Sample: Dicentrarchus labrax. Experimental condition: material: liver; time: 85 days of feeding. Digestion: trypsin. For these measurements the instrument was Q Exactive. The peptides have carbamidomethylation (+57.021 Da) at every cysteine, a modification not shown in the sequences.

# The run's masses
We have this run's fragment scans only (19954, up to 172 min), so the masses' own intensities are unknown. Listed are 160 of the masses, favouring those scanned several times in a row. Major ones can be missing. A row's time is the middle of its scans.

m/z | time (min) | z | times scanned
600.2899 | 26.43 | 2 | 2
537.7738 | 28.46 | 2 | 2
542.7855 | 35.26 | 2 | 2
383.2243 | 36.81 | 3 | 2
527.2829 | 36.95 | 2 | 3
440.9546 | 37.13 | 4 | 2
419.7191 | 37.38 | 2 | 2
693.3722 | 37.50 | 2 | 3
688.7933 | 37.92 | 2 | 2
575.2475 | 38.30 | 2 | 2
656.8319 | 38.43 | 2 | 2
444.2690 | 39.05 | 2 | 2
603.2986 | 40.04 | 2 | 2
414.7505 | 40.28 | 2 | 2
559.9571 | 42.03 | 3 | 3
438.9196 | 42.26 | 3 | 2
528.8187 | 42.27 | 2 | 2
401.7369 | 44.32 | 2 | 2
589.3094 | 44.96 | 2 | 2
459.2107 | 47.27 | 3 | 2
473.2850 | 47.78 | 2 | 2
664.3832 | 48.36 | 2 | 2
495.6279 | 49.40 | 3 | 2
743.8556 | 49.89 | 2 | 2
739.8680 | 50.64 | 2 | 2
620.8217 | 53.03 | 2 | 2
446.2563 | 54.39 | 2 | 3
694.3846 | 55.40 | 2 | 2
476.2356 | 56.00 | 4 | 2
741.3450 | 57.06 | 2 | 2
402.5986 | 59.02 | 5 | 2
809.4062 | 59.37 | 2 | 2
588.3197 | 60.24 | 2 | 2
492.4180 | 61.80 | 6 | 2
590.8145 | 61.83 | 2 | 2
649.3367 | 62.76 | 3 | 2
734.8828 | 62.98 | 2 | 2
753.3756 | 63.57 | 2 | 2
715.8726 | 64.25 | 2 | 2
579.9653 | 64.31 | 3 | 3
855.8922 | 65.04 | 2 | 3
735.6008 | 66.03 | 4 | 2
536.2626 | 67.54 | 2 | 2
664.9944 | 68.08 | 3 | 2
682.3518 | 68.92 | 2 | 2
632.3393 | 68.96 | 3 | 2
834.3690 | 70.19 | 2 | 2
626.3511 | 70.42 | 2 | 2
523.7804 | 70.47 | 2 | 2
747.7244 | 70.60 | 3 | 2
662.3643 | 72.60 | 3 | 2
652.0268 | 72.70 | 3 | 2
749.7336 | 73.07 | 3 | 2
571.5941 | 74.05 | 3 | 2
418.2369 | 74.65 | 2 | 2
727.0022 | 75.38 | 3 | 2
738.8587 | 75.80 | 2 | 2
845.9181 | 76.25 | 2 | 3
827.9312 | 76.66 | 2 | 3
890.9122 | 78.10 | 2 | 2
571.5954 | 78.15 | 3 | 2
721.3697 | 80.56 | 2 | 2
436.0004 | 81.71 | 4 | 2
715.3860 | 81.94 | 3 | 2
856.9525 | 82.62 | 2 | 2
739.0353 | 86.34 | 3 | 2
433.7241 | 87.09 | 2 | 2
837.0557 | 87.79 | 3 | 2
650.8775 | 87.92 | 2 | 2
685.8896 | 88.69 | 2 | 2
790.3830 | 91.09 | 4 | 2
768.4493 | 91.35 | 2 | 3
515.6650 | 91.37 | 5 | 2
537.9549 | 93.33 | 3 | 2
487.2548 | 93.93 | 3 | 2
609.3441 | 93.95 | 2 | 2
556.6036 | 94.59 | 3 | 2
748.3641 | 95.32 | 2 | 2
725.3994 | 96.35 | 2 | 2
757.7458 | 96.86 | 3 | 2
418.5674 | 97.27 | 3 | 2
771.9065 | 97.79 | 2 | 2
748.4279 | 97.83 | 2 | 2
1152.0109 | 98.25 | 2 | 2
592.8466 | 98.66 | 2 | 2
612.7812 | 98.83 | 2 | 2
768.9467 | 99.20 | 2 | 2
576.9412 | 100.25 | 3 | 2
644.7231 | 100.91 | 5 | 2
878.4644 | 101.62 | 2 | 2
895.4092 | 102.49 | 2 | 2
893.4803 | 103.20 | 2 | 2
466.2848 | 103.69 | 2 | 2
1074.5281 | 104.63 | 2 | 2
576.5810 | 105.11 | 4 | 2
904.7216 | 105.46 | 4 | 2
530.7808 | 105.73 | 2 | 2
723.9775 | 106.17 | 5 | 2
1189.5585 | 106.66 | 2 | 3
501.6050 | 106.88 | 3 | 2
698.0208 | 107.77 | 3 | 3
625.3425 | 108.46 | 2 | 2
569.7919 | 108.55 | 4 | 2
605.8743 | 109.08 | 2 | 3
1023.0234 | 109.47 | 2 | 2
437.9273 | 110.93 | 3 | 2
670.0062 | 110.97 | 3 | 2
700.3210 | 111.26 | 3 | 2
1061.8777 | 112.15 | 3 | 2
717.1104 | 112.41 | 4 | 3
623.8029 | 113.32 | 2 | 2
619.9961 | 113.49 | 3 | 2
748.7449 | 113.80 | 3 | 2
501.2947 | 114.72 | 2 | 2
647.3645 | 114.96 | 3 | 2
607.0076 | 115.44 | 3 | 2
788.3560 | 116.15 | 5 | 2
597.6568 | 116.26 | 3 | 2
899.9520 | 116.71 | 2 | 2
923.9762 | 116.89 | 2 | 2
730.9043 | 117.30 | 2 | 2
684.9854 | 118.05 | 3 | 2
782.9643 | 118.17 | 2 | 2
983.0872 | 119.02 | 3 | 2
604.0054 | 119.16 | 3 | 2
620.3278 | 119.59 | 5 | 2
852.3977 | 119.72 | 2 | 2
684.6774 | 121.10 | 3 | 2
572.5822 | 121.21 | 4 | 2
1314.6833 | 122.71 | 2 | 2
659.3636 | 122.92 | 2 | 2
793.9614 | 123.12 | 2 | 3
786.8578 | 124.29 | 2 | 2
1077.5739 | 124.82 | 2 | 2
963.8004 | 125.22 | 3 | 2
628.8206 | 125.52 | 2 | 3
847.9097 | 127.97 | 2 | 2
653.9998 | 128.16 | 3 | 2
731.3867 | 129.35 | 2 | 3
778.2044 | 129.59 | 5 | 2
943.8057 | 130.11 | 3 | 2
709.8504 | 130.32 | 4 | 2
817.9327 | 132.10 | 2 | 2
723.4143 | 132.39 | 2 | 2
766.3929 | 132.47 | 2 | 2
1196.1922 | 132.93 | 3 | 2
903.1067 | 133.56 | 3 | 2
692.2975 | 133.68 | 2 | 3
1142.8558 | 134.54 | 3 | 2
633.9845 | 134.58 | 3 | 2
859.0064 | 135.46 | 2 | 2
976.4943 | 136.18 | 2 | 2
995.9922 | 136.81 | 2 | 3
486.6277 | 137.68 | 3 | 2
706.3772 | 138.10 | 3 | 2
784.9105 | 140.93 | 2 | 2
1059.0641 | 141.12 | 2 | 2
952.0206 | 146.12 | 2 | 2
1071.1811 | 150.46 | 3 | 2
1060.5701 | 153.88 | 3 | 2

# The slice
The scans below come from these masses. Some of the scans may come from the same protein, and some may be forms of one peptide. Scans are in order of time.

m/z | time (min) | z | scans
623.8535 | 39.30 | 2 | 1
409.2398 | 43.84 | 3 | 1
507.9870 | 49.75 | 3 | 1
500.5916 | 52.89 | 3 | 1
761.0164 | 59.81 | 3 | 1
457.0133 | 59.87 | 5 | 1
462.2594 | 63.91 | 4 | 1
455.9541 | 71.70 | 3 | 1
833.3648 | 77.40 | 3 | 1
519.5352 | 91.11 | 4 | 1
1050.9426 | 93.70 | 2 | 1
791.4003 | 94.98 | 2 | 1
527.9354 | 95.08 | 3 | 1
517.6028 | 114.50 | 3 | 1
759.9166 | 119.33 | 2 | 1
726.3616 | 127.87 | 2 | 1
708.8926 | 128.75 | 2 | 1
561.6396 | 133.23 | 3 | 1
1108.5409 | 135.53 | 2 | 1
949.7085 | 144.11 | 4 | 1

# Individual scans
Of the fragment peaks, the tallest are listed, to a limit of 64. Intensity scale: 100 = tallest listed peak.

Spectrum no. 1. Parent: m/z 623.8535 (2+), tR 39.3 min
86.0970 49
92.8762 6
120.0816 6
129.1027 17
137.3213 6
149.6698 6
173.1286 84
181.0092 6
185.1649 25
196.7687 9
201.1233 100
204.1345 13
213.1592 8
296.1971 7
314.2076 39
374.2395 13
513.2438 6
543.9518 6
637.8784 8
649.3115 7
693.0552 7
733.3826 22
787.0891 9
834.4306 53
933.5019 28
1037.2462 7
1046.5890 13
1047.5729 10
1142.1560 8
Ions assigned: {"86.10": "imm. L/I", "129.10": "y1-H2O", "173.13": "a2", "185.16": "internal-VI-CO", "201.12": "b2", "204.13": "y2", "213.16": "internal-VI", "296.20": "b3-H2O", "314.21": "b3", "374.24": "y4", "733.38": "y8", "834.43": "y9", "933.50": "y10", "1046.59": "y11"}
Rank 1: TVIVTGSNTGIGK - 99%

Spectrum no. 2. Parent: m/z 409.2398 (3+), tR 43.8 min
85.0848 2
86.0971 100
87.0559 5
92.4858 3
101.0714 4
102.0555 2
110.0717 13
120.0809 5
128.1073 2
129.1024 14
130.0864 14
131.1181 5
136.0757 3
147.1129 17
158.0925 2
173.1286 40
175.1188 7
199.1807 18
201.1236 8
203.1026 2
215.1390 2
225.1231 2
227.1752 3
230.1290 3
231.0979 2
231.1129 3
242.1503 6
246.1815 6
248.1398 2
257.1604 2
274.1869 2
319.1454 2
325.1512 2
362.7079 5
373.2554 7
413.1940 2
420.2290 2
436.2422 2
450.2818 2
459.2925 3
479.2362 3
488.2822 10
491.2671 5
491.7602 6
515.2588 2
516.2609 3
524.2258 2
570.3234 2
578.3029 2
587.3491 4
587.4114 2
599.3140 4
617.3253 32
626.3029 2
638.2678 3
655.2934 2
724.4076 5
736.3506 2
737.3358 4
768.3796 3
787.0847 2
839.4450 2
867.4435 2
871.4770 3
Ions assigned: {"86.10": "imm. L/I", "87.06": "imm. N", "101.07": "imm. Q", "110.07": "imm. H", "120.08": "imm. F", "129.10": "y1-H2O", "130.09": "y1-NH3", "147.11": "y1", "173.13": "y3²⁺", "199.18": "a2", "227.18": "b2", "242.15": "internal-LQ", "246.18": "y2", "362.71": "y6²⁺", "413.19": "internal-QFH", "436.24": "y7²⁺", "459.29": "y4", "479.24": "internal-HQNV", "491.76": "y8-NH3²⁺", "570.32": "y5-NH3", "587.35": "y5", "724.41": "y6", "871.48": "y7"}
Rank 1: LLQFHQNVVK - 99%

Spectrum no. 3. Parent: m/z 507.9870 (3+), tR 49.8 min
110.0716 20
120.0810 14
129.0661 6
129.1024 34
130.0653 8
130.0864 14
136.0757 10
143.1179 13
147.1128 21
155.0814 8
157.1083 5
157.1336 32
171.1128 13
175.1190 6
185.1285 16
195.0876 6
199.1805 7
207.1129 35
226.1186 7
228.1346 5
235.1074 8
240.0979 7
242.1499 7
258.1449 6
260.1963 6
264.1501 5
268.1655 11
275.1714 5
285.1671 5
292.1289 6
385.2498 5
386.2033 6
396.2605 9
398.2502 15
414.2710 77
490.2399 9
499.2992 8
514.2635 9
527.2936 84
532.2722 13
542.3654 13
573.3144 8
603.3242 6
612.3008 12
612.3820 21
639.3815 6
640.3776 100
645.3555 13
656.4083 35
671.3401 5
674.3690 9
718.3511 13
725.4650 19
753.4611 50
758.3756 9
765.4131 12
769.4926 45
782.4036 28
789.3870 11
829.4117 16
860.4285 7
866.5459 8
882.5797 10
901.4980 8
Ions assigned: {"129.10": "y1-H2O", "130.09": "y1-NH3", "143.12": "internal-GL-CO", "147.11": "y1", "155.08": "internal-PG", "171.11": "internal-GL", "228.13": "internal-LN", "242.15": "internal-QL", "260.20": "y2", "264.15": "b4²⁺", "268.17": "internal-PGL", "285.17": "b2", "385.25": "y7²⁺", "396.26": "y4-H2O", "398.25": "b3", "414.27": "y4", "499.30": "a4", "527.29": "b4", "542.37": "y5", "612.38": "a5", "639.38": "y6-NH3", "640.38": "b5", "656.41": "y6", "725.47": "a6", "753.46": "b6", "769.49": "y7", "866.55": "b7", "882.58": "y8"}
Rank 1: RQLELLLNKPGLK - 50% / RQLELILNKPGLK - 50%
Mass alone cannot separate the I and L versions.

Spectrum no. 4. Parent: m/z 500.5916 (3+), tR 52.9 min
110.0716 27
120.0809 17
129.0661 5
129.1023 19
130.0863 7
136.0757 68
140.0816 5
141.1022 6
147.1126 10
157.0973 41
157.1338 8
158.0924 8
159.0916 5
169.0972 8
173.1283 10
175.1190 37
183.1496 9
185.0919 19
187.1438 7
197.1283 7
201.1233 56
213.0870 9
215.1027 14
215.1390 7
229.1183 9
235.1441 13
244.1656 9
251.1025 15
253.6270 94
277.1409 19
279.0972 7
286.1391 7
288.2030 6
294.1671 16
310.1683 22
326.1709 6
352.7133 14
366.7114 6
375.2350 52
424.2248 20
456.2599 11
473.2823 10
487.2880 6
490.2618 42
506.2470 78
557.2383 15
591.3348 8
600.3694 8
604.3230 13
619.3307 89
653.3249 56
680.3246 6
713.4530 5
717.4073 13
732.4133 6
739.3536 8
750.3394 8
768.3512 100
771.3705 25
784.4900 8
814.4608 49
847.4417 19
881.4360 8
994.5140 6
Ions assigned: {"110.07": "imm. H", "136.08": "imm. Y", "158.09": "y1-NH3", "173.13": "internal-SL-CO", "175.12": "y1", "185.09": "internal-PD-CO", "201.12": "internal-SL", "213.09": "internal-PD", "229.12": "internal-DL", "251.10": "internal-DY-CO", "253.63": "b4²⁺", "277.14": "b2-NH3", "279.10": "internal-DY", "288.20": "y2", "294.17": "b2", "310.17": "b5²⁺", "326.17": "internal-PDL", "366.71": "b6²⁺", "375.24": "y3", "424.22": "b7²⁺", "490.26": "y4", "506.25": "b4", "591.33": "a5", "619.33": "b5", "653.32": "y5", "732.41": "b6", "750.34": "y6-H2O", "768.35": "y6", "847.44": "b7", "881.44": "y7", "994.51": "y8"}
Rank 1: HRPDLIDYDSLR - 99%

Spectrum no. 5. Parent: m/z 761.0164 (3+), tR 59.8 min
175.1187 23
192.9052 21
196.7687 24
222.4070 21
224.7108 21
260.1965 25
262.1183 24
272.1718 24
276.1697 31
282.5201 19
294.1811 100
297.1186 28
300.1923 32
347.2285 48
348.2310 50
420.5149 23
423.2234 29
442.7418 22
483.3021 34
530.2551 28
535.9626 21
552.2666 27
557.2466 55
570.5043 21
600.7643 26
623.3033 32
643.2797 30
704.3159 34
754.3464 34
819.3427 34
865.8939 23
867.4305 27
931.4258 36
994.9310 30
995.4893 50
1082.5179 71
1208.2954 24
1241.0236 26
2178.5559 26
Ions assigned: {"262.12": "internal-FN", "276.17": "y2-H2O", "294.18": "y2", "423.22": "y3", "552.27": "y4", "557.25": "b5", "623.30": "y5", "704.32": "b6", "754.35": "y6", "819.34": "b7", "867.43": "y7", "931.43": "y16²⁺", "995.49": "y9", "1082.52": "y10"}
Rank 1: ASFNHFDKDHSGALMAEEFK - 99%

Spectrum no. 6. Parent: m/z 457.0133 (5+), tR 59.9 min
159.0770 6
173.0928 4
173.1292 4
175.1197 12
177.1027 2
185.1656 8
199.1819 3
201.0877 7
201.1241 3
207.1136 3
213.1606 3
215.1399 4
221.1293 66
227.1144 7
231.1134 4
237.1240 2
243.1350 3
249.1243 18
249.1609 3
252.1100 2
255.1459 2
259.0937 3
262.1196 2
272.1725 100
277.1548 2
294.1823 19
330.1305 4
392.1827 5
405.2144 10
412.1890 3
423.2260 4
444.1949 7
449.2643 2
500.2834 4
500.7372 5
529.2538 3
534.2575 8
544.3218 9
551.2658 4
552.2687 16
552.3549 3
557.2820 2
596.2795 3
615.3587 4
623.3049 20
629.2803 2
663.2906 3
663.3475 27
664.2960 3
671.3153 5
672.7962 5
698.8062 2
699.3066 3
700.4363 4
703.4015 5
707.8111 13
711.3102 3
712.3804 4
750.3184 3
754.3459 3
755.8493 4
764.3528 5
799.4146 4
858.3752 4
Same neutral mass as scan 5, at another charge and at about the same time. The peaks in common include scan 5's y2, y3, y4, y5 and y6.
Ions assigned: {"159.08": "b2", "277.15": "y2-NH3", "294.18": "y2", "330.13": "internal-AEE", "405.21": "y3-H2O", "423.23": "y3", "534.26": "y4-H2O", "552.27": "y4", "623.30": "y5", "663.29": "b18³⁺", "698.81": "b13-H2O²⁺", "699.31": "b13-H2O²⁺ isotope", "707.81": "b13²⁺", "754.35": "y6", "764.35": "b14²⁺"}
Rank 1: ASFNHFDKDHSGALMAEEFK - 90%

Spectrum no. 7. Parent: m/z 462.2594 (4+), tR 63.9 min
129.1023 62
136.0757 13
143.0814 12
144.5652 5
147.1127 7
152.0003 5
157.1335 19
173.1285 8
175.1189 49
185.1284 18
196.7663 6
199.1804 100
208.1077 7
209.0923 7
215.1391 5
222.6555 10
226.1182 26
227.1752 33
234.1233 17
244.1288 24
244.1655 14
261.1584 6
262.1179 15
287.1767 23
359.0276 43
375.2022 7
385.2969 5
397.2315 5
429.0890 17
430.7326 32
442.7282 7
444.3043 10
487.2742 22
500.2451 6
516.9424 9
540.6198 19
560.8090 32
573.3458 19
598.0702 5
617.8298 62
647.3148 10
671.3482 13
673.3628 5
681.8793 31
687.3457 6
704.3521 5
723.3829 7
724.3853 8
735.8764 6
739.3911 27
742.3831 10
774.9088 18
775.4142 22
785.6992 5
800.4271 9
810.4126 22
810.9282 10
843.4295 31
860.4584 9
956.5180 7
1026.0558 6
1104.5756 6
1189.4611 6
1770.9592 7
Ions assigned: {"143.08": "internal-AA", "157.13": "internal-LA-CO", "175.12": "y1", "185.13": "internal-LA", "199.18": "a2", "215.14": "internal-IT", "222.66": "y3²⁺", "227.18": "b2", "234.12": "internal-NF-CO", "244.13": "internal-DK", "261.16": "internal-FI", "262.12": "internal-NF", "287.18": "y4²⁺", "375.20": "internal-NFI", "430.73": "y7²⁺", "444.30": "y3", "487.27": "y8²⁺", "516.94": "y13³⁺", "540.62": "y14³⁺", "560.81": "y9²⁺", "573.35": "y4", "617.83": "y10²⁺", "671.35": "y5-NH3", "673.36": "y11-NH3²⁺", "681.88": "y11²⁺", "739.39": "y12²⁺", "742.38": "y6-NH3", "774.91": "y13²⁺", "775.41": "y13²⁺ isotope", "843.43": "y7-NH3", "860.46": "y7", "956.52": "y8-NH3"}
Rank 1: ILAADKNFITADELRR - 99%

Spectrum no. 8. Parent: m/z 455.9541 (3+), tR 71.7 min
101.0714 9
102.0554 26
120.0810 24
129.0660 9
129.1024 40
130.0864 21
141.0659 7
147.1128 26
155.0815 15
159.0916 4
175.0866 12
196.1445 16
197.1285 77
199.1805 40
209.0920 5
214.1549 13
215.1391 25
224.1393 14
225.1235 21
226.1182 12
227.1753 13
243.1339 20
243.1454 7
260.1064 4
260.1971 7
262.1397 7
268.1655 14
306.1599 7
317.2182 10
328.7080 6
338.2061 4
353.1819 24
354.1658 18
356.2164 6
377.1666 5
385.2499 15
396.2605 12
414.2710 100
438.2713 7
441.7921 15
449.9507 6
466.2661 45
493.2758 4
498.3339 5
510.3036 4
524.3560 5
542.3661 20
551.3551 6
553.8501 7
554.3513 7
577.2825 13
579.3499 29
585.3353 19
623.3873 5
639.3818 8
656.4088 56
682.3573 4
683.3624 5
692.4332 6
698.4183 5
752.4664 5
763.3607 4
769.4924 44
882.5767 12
Ions assigned: {"101.07": "a1", "102.06": "imm. E", "129.10": "y1-H2O", "130.09": "y1-NH3", "147.11": "y1", "155.08": "internal-PG", "199.18": "internal-LL-CO", "214.15": "a2", "215.14": "internal-LE-CO", "224.14": "b2-H2O", "225.12": "b2-NH3", "227.18": "internal-LL", "243.13": "internal-LE", "243.15": "internal-NK", "260.20": "y2", "268.17": "internal-PGL", "317.22": "y3", "328.71": "y6²⁺", "338.21": "internal-LEL-H2O", "353.18": "b3-H2O", "354.17": "b3-NH3", "356.22": "internal-LEL", "385.25": "y7²⁺", "396.26": "y4-H2O", "414.27": "y4", "441.79": "y8²⁺", "449.95": "precursor-H2O³⁺", "466.27": "b4-H2O", "498.33": "y9²⁺", "542.37": "y5", "553.85": "y10-H2O²⁺", "554.35": "y10-H2O²⁺ isotope", "579.35": "b5-H2O", "639.38": "y6-NH3", "656.41": "y6", "692.43": "b6-H2O", "752.47": "y7-NH3", "769.49": "y7", "882.58": "y8"}
Rank 1: QLELLLNKPGLK - 50% / QLELILNKPGLK - 50%
Mass alone cannot separate the I and L versions.

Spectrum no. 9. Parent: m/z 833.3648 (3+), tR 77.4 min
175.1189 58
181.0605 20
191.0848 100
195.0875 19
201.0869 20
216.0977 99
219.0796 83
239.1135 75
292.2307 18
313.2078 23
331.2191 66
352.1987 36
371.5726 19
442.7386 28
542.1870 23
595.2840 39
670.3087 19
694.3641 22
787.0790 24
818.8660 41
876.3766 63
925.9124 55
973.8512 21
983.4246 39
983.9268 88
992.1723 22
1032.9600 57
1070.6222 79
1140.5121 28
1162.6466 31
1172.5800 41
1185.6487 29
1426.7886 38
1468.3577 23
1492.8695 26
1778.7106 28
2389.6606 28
Ions assigned: {"175.12": "y1", "191.08": "a2", "219.08": "b2", "313.21": "y2-H2O", "331.22": "y2", "818.87": "y14²⁺", "876.38": "y15²⁺", "925.91": "y16²⁺", "983.42": "y17²⁺", "983.93": "y17²⁺ isotope", "1032.96": "y18²⁺", "1140.51": "y20²⁺"}
Rank 1: SMSQVDVDSGIENMEVEDSDRR - 90%

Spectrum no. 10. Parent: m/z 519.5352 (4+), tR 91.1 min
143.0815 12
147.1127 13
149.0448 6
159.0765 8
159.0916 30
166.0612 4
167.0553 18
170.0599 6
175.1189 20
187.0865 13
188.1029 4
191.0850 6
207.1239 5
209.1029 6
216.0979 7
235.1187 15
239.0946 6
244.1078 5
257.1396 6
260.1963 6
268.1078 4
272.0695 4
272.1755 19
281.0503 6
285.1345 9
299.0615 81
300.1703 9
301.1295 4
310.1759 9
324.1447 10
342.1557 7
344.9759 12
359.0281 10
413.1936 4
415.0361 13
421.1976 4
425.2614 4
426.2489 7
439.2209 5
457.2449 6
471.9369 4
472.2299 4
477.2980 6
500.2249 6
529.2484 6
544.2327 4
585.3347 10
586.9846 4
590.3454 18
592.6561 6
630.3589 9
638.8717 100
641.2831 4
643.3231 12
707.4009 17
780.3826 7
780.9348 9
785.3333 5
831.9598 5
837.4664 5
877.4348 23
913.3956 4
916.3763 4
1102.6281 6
Ions assigned: {"159.09": "imm. W", "175.12": "y1", "272.18": "a2", "300.17": "b2", "426.25": "y11³⁺", "471.94": "y12³⁺", "477.30": "y8²⁺", "500.22": "internal-NTFH", "585.33": "y5", "590.35": "y10²⁺", "592.66": "y15³⁺", "630.36": "y11-NH3²⁺", "638.87": "y11²⁺", "707.40": "y12²⁺", "780.93": "y13²⁺"}
Rank 1: LWNTFHPPELVRPALER - 99%

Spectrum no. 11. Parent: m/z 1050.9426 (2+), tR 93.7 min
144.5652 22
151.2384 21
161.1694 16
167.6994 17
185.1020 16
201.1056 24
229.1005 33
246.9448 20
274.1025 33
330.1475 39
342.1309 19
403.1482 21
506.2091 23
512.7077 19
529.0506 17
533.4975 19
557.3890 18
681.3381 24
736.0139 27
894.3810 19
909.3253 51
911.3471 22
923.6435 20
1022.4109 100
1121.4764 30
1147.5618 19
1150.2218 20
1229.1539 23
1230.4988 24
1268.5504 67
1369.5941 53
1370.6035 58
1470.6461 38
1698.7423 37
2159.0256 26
Ions assigned: {"201.11": "internal-PM-CO", "229.10": "internal-PM", "274.10": "b3", "330.15": "internal-PMT", "342.13": "internal-DEP", "403.15": "b4", "506.21": "y4", "909.33": "y7", "1022.41": "y8", "1121.48": "y9", "1268.55": "y10", "1369.59": "y11", "1370.60": "y11 isotope", "1470.65": "y12", "1698.74": "y14"}
Rank 1: SADEPMTTFVLCNECGNR - 99%

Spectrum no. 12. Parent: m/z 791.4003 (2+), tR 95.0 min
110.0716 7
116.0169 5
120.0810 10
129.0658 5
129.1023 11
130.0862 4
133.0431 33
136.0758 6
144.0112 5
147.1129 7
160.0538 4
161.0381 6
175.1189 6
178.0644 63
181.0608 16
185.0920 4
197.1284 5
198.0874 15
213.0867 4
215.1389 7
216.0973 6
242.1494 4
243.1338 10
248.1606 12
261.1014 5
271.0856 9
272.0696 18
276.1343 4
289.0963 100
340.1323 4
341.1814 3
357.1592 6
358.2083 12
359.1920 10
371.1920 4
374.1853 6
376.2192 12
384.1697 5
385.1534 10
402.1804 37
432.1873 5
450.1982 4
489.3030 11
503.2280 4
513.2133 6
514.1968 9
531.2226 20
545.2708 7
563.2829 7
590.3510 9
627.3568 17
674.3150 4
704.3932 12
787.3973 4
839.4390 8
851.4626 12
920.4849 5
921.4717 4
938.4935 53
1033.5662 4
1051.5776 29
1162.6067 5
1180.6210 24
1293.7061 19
Ions assigned: {"120.08": "imm. F", "129.10": "y1-H2O", "130.09": "y1-NH3", "133.04": "a1", "147.11": "y1", "197.13": "internal-TL-H2O", "198.09": "internal-NT-H2O", "215.14": "internal-TL", "216.10": "internal-NT", "242.15": "internal-QL", "243.13": "internal-LE", "248.16": "y2", "261.10": "a2", "271.09": "b2-H2O", "272.07": "b2-NH3", "289.10": "b2", "358.21": "y3-H2O", "359.19": "y3-NH3", "371.19": "internal-QLE", "374.19": "a3", "376.22": "y3", "384.17": "b3-H2O", "385.15": "b3-NH3", "402.18": "b3", "450.20": "internal-SFNT", "489.30": "y4", "503.23": "a4", "513.21": "b4-H2O", "514.20": "b4-NH3", "531.22": "b4", "590.35": "y5", "704.39": "y6", "851.46": "y7", "920.48": "y8-H2O", "921.47": "y8-NH3", "938.49": "y8", "1033.57": "y9-H2O", "1051.58": "y9", "1162.61": "y10-H2O", "1180.62": "y10", "1293.71": "y11"}
Rank 1: CQLEISFNTLQTK - 99%

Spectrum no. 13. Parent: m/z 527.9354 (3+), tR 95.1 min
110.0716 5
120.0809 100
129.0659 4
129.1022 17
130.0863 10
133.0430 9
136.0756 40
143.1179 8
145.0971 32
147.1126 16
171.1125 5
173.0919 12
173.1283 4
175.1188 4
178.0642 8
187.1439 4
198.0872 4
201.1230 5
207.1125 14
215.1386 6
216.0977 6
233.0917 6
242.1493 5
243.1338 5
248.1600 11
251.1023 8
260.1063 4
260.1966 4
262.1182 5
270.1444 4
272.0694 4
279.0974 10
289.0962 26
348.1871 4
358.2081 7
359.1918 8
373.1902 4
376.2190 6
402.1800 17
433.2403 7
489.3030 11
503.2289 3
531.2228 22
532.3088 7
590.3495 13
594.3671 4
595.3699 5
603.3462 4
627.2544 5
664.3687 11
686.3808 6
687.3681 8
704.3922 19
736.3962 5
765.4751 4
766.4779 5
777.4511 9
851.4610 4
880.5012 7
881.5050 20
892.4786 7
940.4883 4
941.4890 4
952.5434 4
The same neutral mass as scan 12, at another charge and at about the same time. The peaks in common include scan 12's b4, y1, y2, y3, y4, y5, y6 and y7.
Ions assigned: {"120.08": "imm. F", "129.10": "y1-H2O", "130.09": "y1-NH3", "133.04": "a1", "147.11": "y1", "173.13": "internal-IS-CO", "187.14": "internal-TL-CO", "198.09": "internal-NT-H2O", "201.12": "internal-IS", "215.14": "internal-TL", "216.10": "internal-NT", "242.15": "internal-QL", "243.13": "internal-LE", "248.16": "y2", "262.12": "internal-FN", "272.07": "b2-NH3", "289.10": "b2", "358.21": "y3-H2O", "359.19": "y3-NH3", "376.22": "y3", "402.18": "b3", "489.30": "y4", "503.23": "a4", "531.22": "b4", "590.35": "y5", "686.38": "y6-H2O", "687.37": "y6-NH3", "704.39": "y6", "851.46": "y7"}
Rank 1: CQLEISFNTLQTK - 99%
Probable second peptide in the scan: LGFGFAISGGK (2+, m/z 527.29): b2 171.11, y4 348.19, y6 532.31, y8 736.40, y10 940.49

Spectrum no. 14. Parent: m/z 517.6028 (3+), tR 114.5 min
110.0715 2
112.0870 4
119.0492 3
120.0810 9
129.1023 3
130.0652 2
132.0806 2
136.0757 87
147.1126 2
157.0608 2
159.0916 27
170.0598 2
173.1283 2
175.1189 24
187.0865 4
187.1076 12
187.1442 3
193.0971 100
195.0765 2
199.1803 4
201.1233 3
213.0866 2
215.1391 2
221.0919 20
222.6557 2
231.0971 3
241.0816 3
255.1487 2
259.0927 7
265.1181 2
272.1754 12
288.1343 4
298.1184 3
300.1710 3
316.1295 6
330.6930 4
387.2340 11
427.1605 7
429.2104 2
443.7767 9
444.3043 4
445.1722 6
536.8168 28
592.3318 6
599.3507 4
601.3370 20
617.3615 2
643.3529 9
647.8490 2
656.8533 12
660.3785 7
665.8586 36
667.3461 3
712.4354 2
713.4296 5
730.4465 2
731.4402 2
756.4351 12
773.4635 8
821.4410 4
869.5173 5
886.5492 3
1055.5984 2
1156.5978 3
Ions assigned: {"112.09": "imm. R-NH3", "136.08": "imm. Y", "159.09": "imm. W", "173.13": "internal-LS-CO", "175.12": "y1", "193.10": "a2", "201.12": "internal-LS", "221.09": "b2", "222.66": "y3²⁺", "231.10": "internal-EE-CO", "241.08": "internal-EE-H2O", "259.09": "internal-EE", "272.18": "internal-WI-CO", "288.13": "internal-EW-CO", "298.12": "internal-EW-H2O", "300.17": "internal-WI", "316.13": "internal-EW", "330.69": "y5²⁺", "387.23": "y6²⁺", "427.16": "internal-EEW-H2O", "429.21": "internal-EWI", "443.78": "y7²⁺", "444.30": "y3", "445.17": "internal-EEW", "536.82": "y8²⁺", "592.33": "y9-H2O²⁺", "601.34": "y9²⁺", "643.35": "y5-NH3", "656.85": "y10-H2O²⁺", "660.38": "y5", "665.86": "y10²⁺", "756.44": "y6-NH3", "773.46": "y6", "869.52": "y7-NH3", "886.55": "y7", "1055.60": "y8-NH3"}
Rank 1: GYEEWILSEIRR - 99%

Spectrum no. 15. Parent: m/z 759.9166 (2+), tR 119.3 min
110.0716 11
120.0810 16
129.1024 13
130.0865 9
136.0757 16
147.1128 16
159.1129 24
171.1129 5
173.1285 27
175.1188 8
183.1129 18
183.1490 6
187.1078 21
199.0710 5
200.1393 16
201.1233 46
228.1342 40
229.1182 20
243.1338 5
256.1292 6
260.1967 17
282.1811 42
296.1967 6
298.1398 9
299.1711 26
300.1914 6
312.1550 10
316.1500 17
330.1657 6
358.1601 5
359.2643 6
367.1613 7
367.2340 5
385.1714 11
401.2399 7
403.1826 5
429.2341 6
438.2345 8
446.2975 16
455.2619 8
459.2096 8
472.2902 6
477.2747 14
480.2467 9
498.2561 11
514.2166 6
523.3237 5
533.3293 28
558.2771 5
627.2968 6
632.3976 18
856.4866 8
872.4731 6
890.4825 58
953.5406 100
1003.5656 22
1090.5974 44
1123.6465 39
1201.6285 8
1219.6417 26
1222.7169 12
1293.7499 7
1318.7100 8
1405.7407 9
Ions assigned: {"129.10": "y1-H2O", "130.09": "y1-NH3", "147.11": "y1", "159.11": "internal-SV-CO", "173.13": "a2", "183.11": "b2-H2O", "187.11": "internal-SV", "201.12": "b2", "229.12": "internal-VE", "243.13": "internal-IE", "260.20": "y2", "282.18": "b3-H2O", "298.14": "internal-SVE-H2O", "300.19": "b3", "312.16": "internal-ESI-H2O", "316.15": "internal-SVE", "330.17": "internal-ESI", "358.16": "internal-EEV", "359.26": "y3", "401.24": "a4", "403.18": "internal-SVES", "429.23": "b4", "446.30": "y4", "459.21": "internal-ESIE", "498.26": "b5-H2O", "533.33": "y5", "632.40": "y6", "872.47": "y8-H2O", "890.48": "y8", "1003.57": "y9", "1090.60": "y10", "1201.63": "y11-H2O", "1219.64": "y11", "1318.71": "y12", "1405.74": "y13"}
Rank 1: ISVESIEEVSSVLK - 99%

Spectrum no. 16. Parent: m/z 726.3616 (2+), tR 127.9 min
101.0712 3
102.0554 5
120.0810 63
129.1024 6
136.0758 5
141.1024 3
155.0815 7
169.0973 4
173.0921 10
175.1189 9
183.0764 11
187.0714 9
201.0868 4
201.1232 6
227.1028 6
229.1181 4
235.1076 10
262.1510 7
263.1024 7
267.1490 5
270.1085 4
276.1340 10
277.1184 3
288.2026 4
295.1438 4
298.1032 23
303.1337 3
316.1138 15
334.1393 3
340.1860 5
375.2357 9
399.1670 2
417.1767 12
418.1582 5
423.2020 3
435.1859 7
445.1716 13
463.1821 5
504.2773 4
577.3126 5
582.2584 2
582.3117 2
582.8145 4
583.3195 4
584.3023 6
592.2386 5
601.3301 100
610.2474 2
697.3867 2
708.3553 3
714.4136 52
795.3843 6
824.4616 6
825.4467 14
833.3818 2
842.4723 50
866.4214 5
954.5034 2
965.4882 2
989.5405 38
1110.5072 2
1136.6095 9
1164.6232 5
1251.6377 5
Ions assigned: {"101.07": "imm. Q", "102.06": "a1", "120.08": "imm. F", "173.09": "a2", "175.12": "y1", "183.08": "b2-H2O", "187.07": "internal-AD", "201.09": "b2", "201.12": "internal-LS", "227.10": "internal-PE", "235.11": "internal-DF-CO", "262.15": "y2", "263.10": "internal-DF", "267.15": "internal-FF-CO", "276.13": "internal-FQ", "295.14": "internal-FF", "298.10": "b3-H2O", "316.11": "b3", "334.14": "internal-ADF", "340.19": "internal-LPE", "375.24": "y3", "423.20": "internal-FFQ", "435.19": "a4", "445.17": "b4-H2O", "463.18": "b4", "504.28": "y4", "582.26": "a5", "583.32": "y5-H2O", "584.30": "y5-NH3", "592.24": "b5-H2O", "601.33": "y5", "610.25": "b5", "697.39": "y6-NH3", "714.41": "y6", "824.46": "y7-H2O", "825.45": "y7-NH3", "833.38": "b7-H2O", "842.47": "y7", "989.54": "y8", "1136.61": "y9", "1251.64": "y10"}
Rank 1: EADFFQLPELSR - 99%

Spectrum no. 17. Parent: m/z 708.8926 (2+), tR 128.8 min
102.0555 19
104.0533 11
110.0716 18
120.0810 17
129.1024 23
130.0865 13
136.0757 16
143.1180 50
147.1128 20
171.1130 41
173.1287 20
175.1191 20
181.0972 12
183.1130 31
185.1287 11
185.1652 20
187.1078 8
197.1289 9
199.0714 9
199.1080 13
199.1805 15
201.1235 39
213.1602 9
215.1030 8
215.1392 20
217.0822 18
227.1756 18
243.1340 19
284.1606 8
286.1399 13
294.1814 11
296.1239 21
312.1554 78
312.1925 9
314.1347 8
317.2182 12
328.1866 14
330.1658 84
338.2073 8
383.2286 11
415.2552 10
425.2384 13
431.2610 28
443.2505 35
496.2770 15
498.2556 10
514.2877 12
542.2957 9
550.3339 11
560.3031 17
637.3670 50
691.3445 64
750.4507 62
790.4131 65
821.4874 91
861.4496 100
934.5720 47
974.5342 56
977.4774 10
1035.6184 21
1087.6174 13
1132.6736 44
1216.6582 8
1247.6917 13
Ions assigned: {"102.06": "imm. E", "104.05": "imm. M", "129.10": "y1-H2O", "130.09": "y1-NH3", "143.12": "internal-AV-CO", "147.11": "y1", "171.11": "internal-AV", "173.13": "a2", "183.11": "b2-H2O", "185.13": "internal-LA", "199.07": "internal-SE-H2O", "199.18": "internal-LL-CO", "201.12": "b2", "215.14": "internal-EL-CO", "217.08": "internal-SE", "227.18": "internal-LL", "243.13": "internal-EL", "312.16": "b3-H2O", "317.22": "y3", "330.17": "b3", "415.26": "a4", "425.24": "b4-H2O", "431.26": "y4", "443.25": "b4", "542.30": "y5-H2O", "560.30": "y5", "691.34": "y6", "790.41": "y7", "861.45": "y8", "974.53": "y9", "1087.62": "y10", "1216.66": "y11"}
Rank 1: ISELLAVMENGLK - 99%

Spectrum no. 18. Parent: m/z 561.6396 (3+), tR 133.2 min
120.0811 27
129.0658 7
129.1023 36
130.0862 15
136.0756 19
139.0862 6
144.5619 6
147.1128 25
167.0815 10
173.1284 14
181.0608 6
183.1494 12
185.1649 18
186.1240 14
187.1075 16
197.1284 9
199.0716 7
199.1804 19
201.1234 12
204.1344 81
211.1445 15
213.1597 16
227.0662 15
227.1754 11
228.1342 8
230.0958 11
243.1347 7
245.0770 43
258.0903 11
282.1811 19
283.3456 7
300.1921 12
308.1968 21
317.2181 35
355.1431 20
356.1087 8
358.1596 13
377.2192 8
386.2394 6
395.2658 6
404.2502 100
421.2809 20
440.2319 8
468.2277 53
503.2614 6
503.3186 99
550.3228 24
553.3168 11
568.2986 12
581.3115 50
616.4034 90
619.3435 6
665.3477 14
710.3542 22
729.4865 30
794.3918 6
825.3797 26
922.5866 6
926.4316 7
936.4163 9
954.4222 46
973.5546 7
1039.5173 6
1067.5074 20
Ions assigned: {"129.10": "y1-H2O", "130.09": "y1-NH3", "147.11": "y1", "173.13": "internal-SI-CO", "183.15": "internal-PL-CO", "185.16": "internal-LV-CO", "186.12": "y2-H2O", "187.11": "y2-NH3", "199.18": "internal-LL-CO", "201.12": "internal-SI", "204.13": "y2", "211.14": "internal-PL", "213.16": "internal-LV", "227.07": "internal-ED-H2O", "227.18": "internal-LL", "230.10": "a2", "243.13": "internal-LE", "245.08": "internal-ED", "258.09": "b2", "300.19": "y3-NH3", "308.20": "internal-PPL", "317.22": "y3", "355.14": "b3", "358.16": "internal-LED", "386.24": "y4-H2O", "404.25": "y4", "421.28": "internal-PPLL", "440.23": "a4", "468.23": "b4", "503.32": "y5", "550.32": "internal-PPLLE", "553.32": "a5", "568.30": "internal-PLLED", "581.31": "b5", "616.40": "y6", "665.35": "internal-PPLLED", "710.35": "b6", "729.49": "y7", "825.38": "b7", "926.43": "a8", "936.42": "b8-H2O", "954.42": "b8", "973.55": "y9", "1039.52": "a9", "1067.51": "b9"}
Rank 1: CPPLLEDELLVSIGK - 95%

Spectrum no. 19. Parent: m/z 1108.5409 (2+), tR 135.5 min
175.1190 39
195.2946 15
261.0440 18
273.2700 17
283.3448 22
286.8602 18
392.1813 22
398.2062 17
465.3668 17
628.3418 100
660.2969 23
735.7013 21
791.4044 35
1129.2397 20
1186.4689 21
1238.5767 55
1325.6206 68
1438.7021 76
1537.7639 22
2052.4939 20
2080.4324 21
Ions assigned: none made
Rank 1: no confident match

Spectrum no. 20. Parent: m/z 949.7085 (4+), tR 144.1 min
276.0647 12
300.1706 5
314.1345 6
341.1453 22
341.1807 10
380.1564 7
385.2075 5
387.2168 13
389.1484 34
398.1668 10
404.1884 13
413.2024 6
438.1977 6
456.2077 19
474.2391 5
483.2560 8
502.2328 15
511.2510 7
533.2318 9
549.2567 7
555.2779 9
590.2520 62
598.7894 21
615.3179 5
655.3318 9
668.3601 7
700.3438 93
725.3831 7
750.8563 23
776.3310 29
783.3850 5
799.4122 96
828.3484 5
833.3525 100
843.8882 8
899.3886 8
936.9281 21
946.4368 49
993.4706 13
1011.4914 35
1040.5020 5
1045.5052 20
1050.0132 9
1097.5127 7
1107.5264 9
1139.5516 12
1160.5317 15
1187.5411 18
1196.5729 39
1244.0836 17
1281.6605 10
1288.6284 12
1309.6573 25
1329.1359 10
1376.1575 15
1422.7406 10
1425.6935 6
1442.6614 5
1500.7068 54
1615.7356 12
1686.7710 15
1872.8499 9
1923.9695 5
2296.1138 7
Ions assigned: {"276.06": "internal-CD", "300.17": "internal-LW", "314.13": "internal-PTD", "341.15": "internal-PDQ", "341.18": "internal-PDK", "380.16": "y6-NH3²⁺", "385.21": "internal-DVLG", "387.22": "b3", "389.15": "internal-LCD", "398.17": "internal-PDQG", "404.19": "y3", "413.20": "internal-PTDV", "456.21": "internal-DPDK", "502.23": "internal-LLCD", "511.25": "internal-PDQGL", "533.23": "y4", "555.28": "internal-PDKDV", "590.25": "y5", "598.79": "b11²⁺", "655.33": "b12²⁺", "668.36": "internal-PDKDVL", "700.34": "b6", "750.86": "y13²⁺", "776.33": "y6", "799.41": "b7", "833.35": "y7", "843.89": "y15²⁺", "936.93": "y16²⁺", "946.44": "y8", "993.47": "y17²⁺", "1011.49": "b9", "1045.51": "y9", "1050.01": "y18²⁺", "1107.53": "y19²⁺", "1139.55": "b10", "1160.53": "y10", "1187.54": "y20²⁺", "1196.57": "b11", "1244.08": "y21²⁺", "1281.66": "a12", "1288.63": "y11", "1309.66": "b12", "1329.14": "y23²⁺", "1376.16": "b24²⁺", "1422.74": "b13", "1425.69": "b25²⁺", "1500.71": "y13", "1615.74": "y14", "1686.77": "y15", "1872.85": "y16", "1923.97": "b17", "2296.11": "b20"}
Rank 1: VMRPTDVPDQGLLCDLLWADPDKDVLGWGENDR - 99%

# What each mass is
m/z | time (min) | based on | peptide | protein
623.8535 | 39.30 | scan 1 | TVIVTGSNTGIGK | Dehydrogenase/reductase (SDR family) member 13b.1 (A0A8C4E8Y3)
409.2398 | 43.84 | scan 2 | LLQFHQNVVK | lancl1
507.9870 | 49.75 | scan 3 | RQLELLLNKPGLK (I or L uncertain) | NADP-dependent oxidoreductase domain-containing protein (A0A8C4NWF5)
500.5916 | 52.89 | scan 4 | HRPDLIDYDSLR | actn4
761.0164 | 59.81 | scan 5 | ASFNHFDKDHSGALMAEEFK | actn4
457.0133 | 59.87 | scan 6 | ASFNHFDKDHSGALMAEEFK | actn4
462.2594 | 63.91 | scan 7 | ILAADKNFITADELRR | actn4
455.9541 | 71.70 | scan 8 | QLELLLNKPGLK (I or L uncertain) | NADP-dependent oxidoreductase domain-containing protein (A0A8C4NWF5)
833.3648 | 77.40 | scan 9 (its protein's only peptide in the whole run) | SMSQVDVDSGIENMEVEDSDRR | ube4b (rests on one peptide)
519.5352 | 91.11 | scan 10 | LWNTFHPPELVRPALER | NADP-dependent oxidoreductase domain-containing protein (A0A8C4NWF5)
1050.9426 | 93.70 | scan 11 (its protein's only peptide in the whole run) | SADEPMTTFVLCNECGNR | tcea3 (rests on one peptide)
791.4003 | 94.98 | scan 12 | CQLEISFNTLQTK | actn4
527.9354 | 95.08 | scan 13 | CQLEISFNTLQTK | actn4
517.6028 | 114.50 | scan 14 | GYEEWILSEIRR | actn4
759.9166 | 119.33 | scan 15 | ISVESIEEVSSVLK | ogal
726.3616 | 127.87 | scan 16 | EADFFQLPELSR | Potassium channel tetramerisation domain containing 12.2 (A0A8C4IH18)
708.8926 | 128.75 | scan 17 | ISELLAVMENGLK | lancl1
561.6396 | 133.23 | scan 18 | CPPLLEDELLVSIGK | NADP-dependent oxidoreductase domain-containing protein (A0A8C4NWF5)
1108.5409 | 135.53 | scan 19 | no label | -
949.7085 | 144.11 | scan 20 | VMRPTDVPDQGLLCDLLWADPDKDVLGWGENDR | a variant or close relative of Serine/threonine-protein phosphatase (A0A8C4I830)

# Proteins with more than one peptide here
- Scans 2 and 17: 2 peptides of Glutathione S-transferase LANCL1 (lancl1, A0A8P4FVB0). These scans cover residues 42-54 and 140-149 of its 406 residues.
- Scans 3, 8, 10 and 18: 4 peptides of NADP-dependent oxidoreductase domain-containing protein (LOC127353522, A0A8C4NWF5). These scans cover residues 88-104, 174-186 and 235-249 of its 341 residues.
- Scans 4, 5, 6, 7, 12, 13 and 14: 5 peptides of Actinin alpha 4 (actn4, A0A8C4H868). These scans cover residues 197-208, 343-355, 388-399, 764-783 and 846-861 of its 903 residues.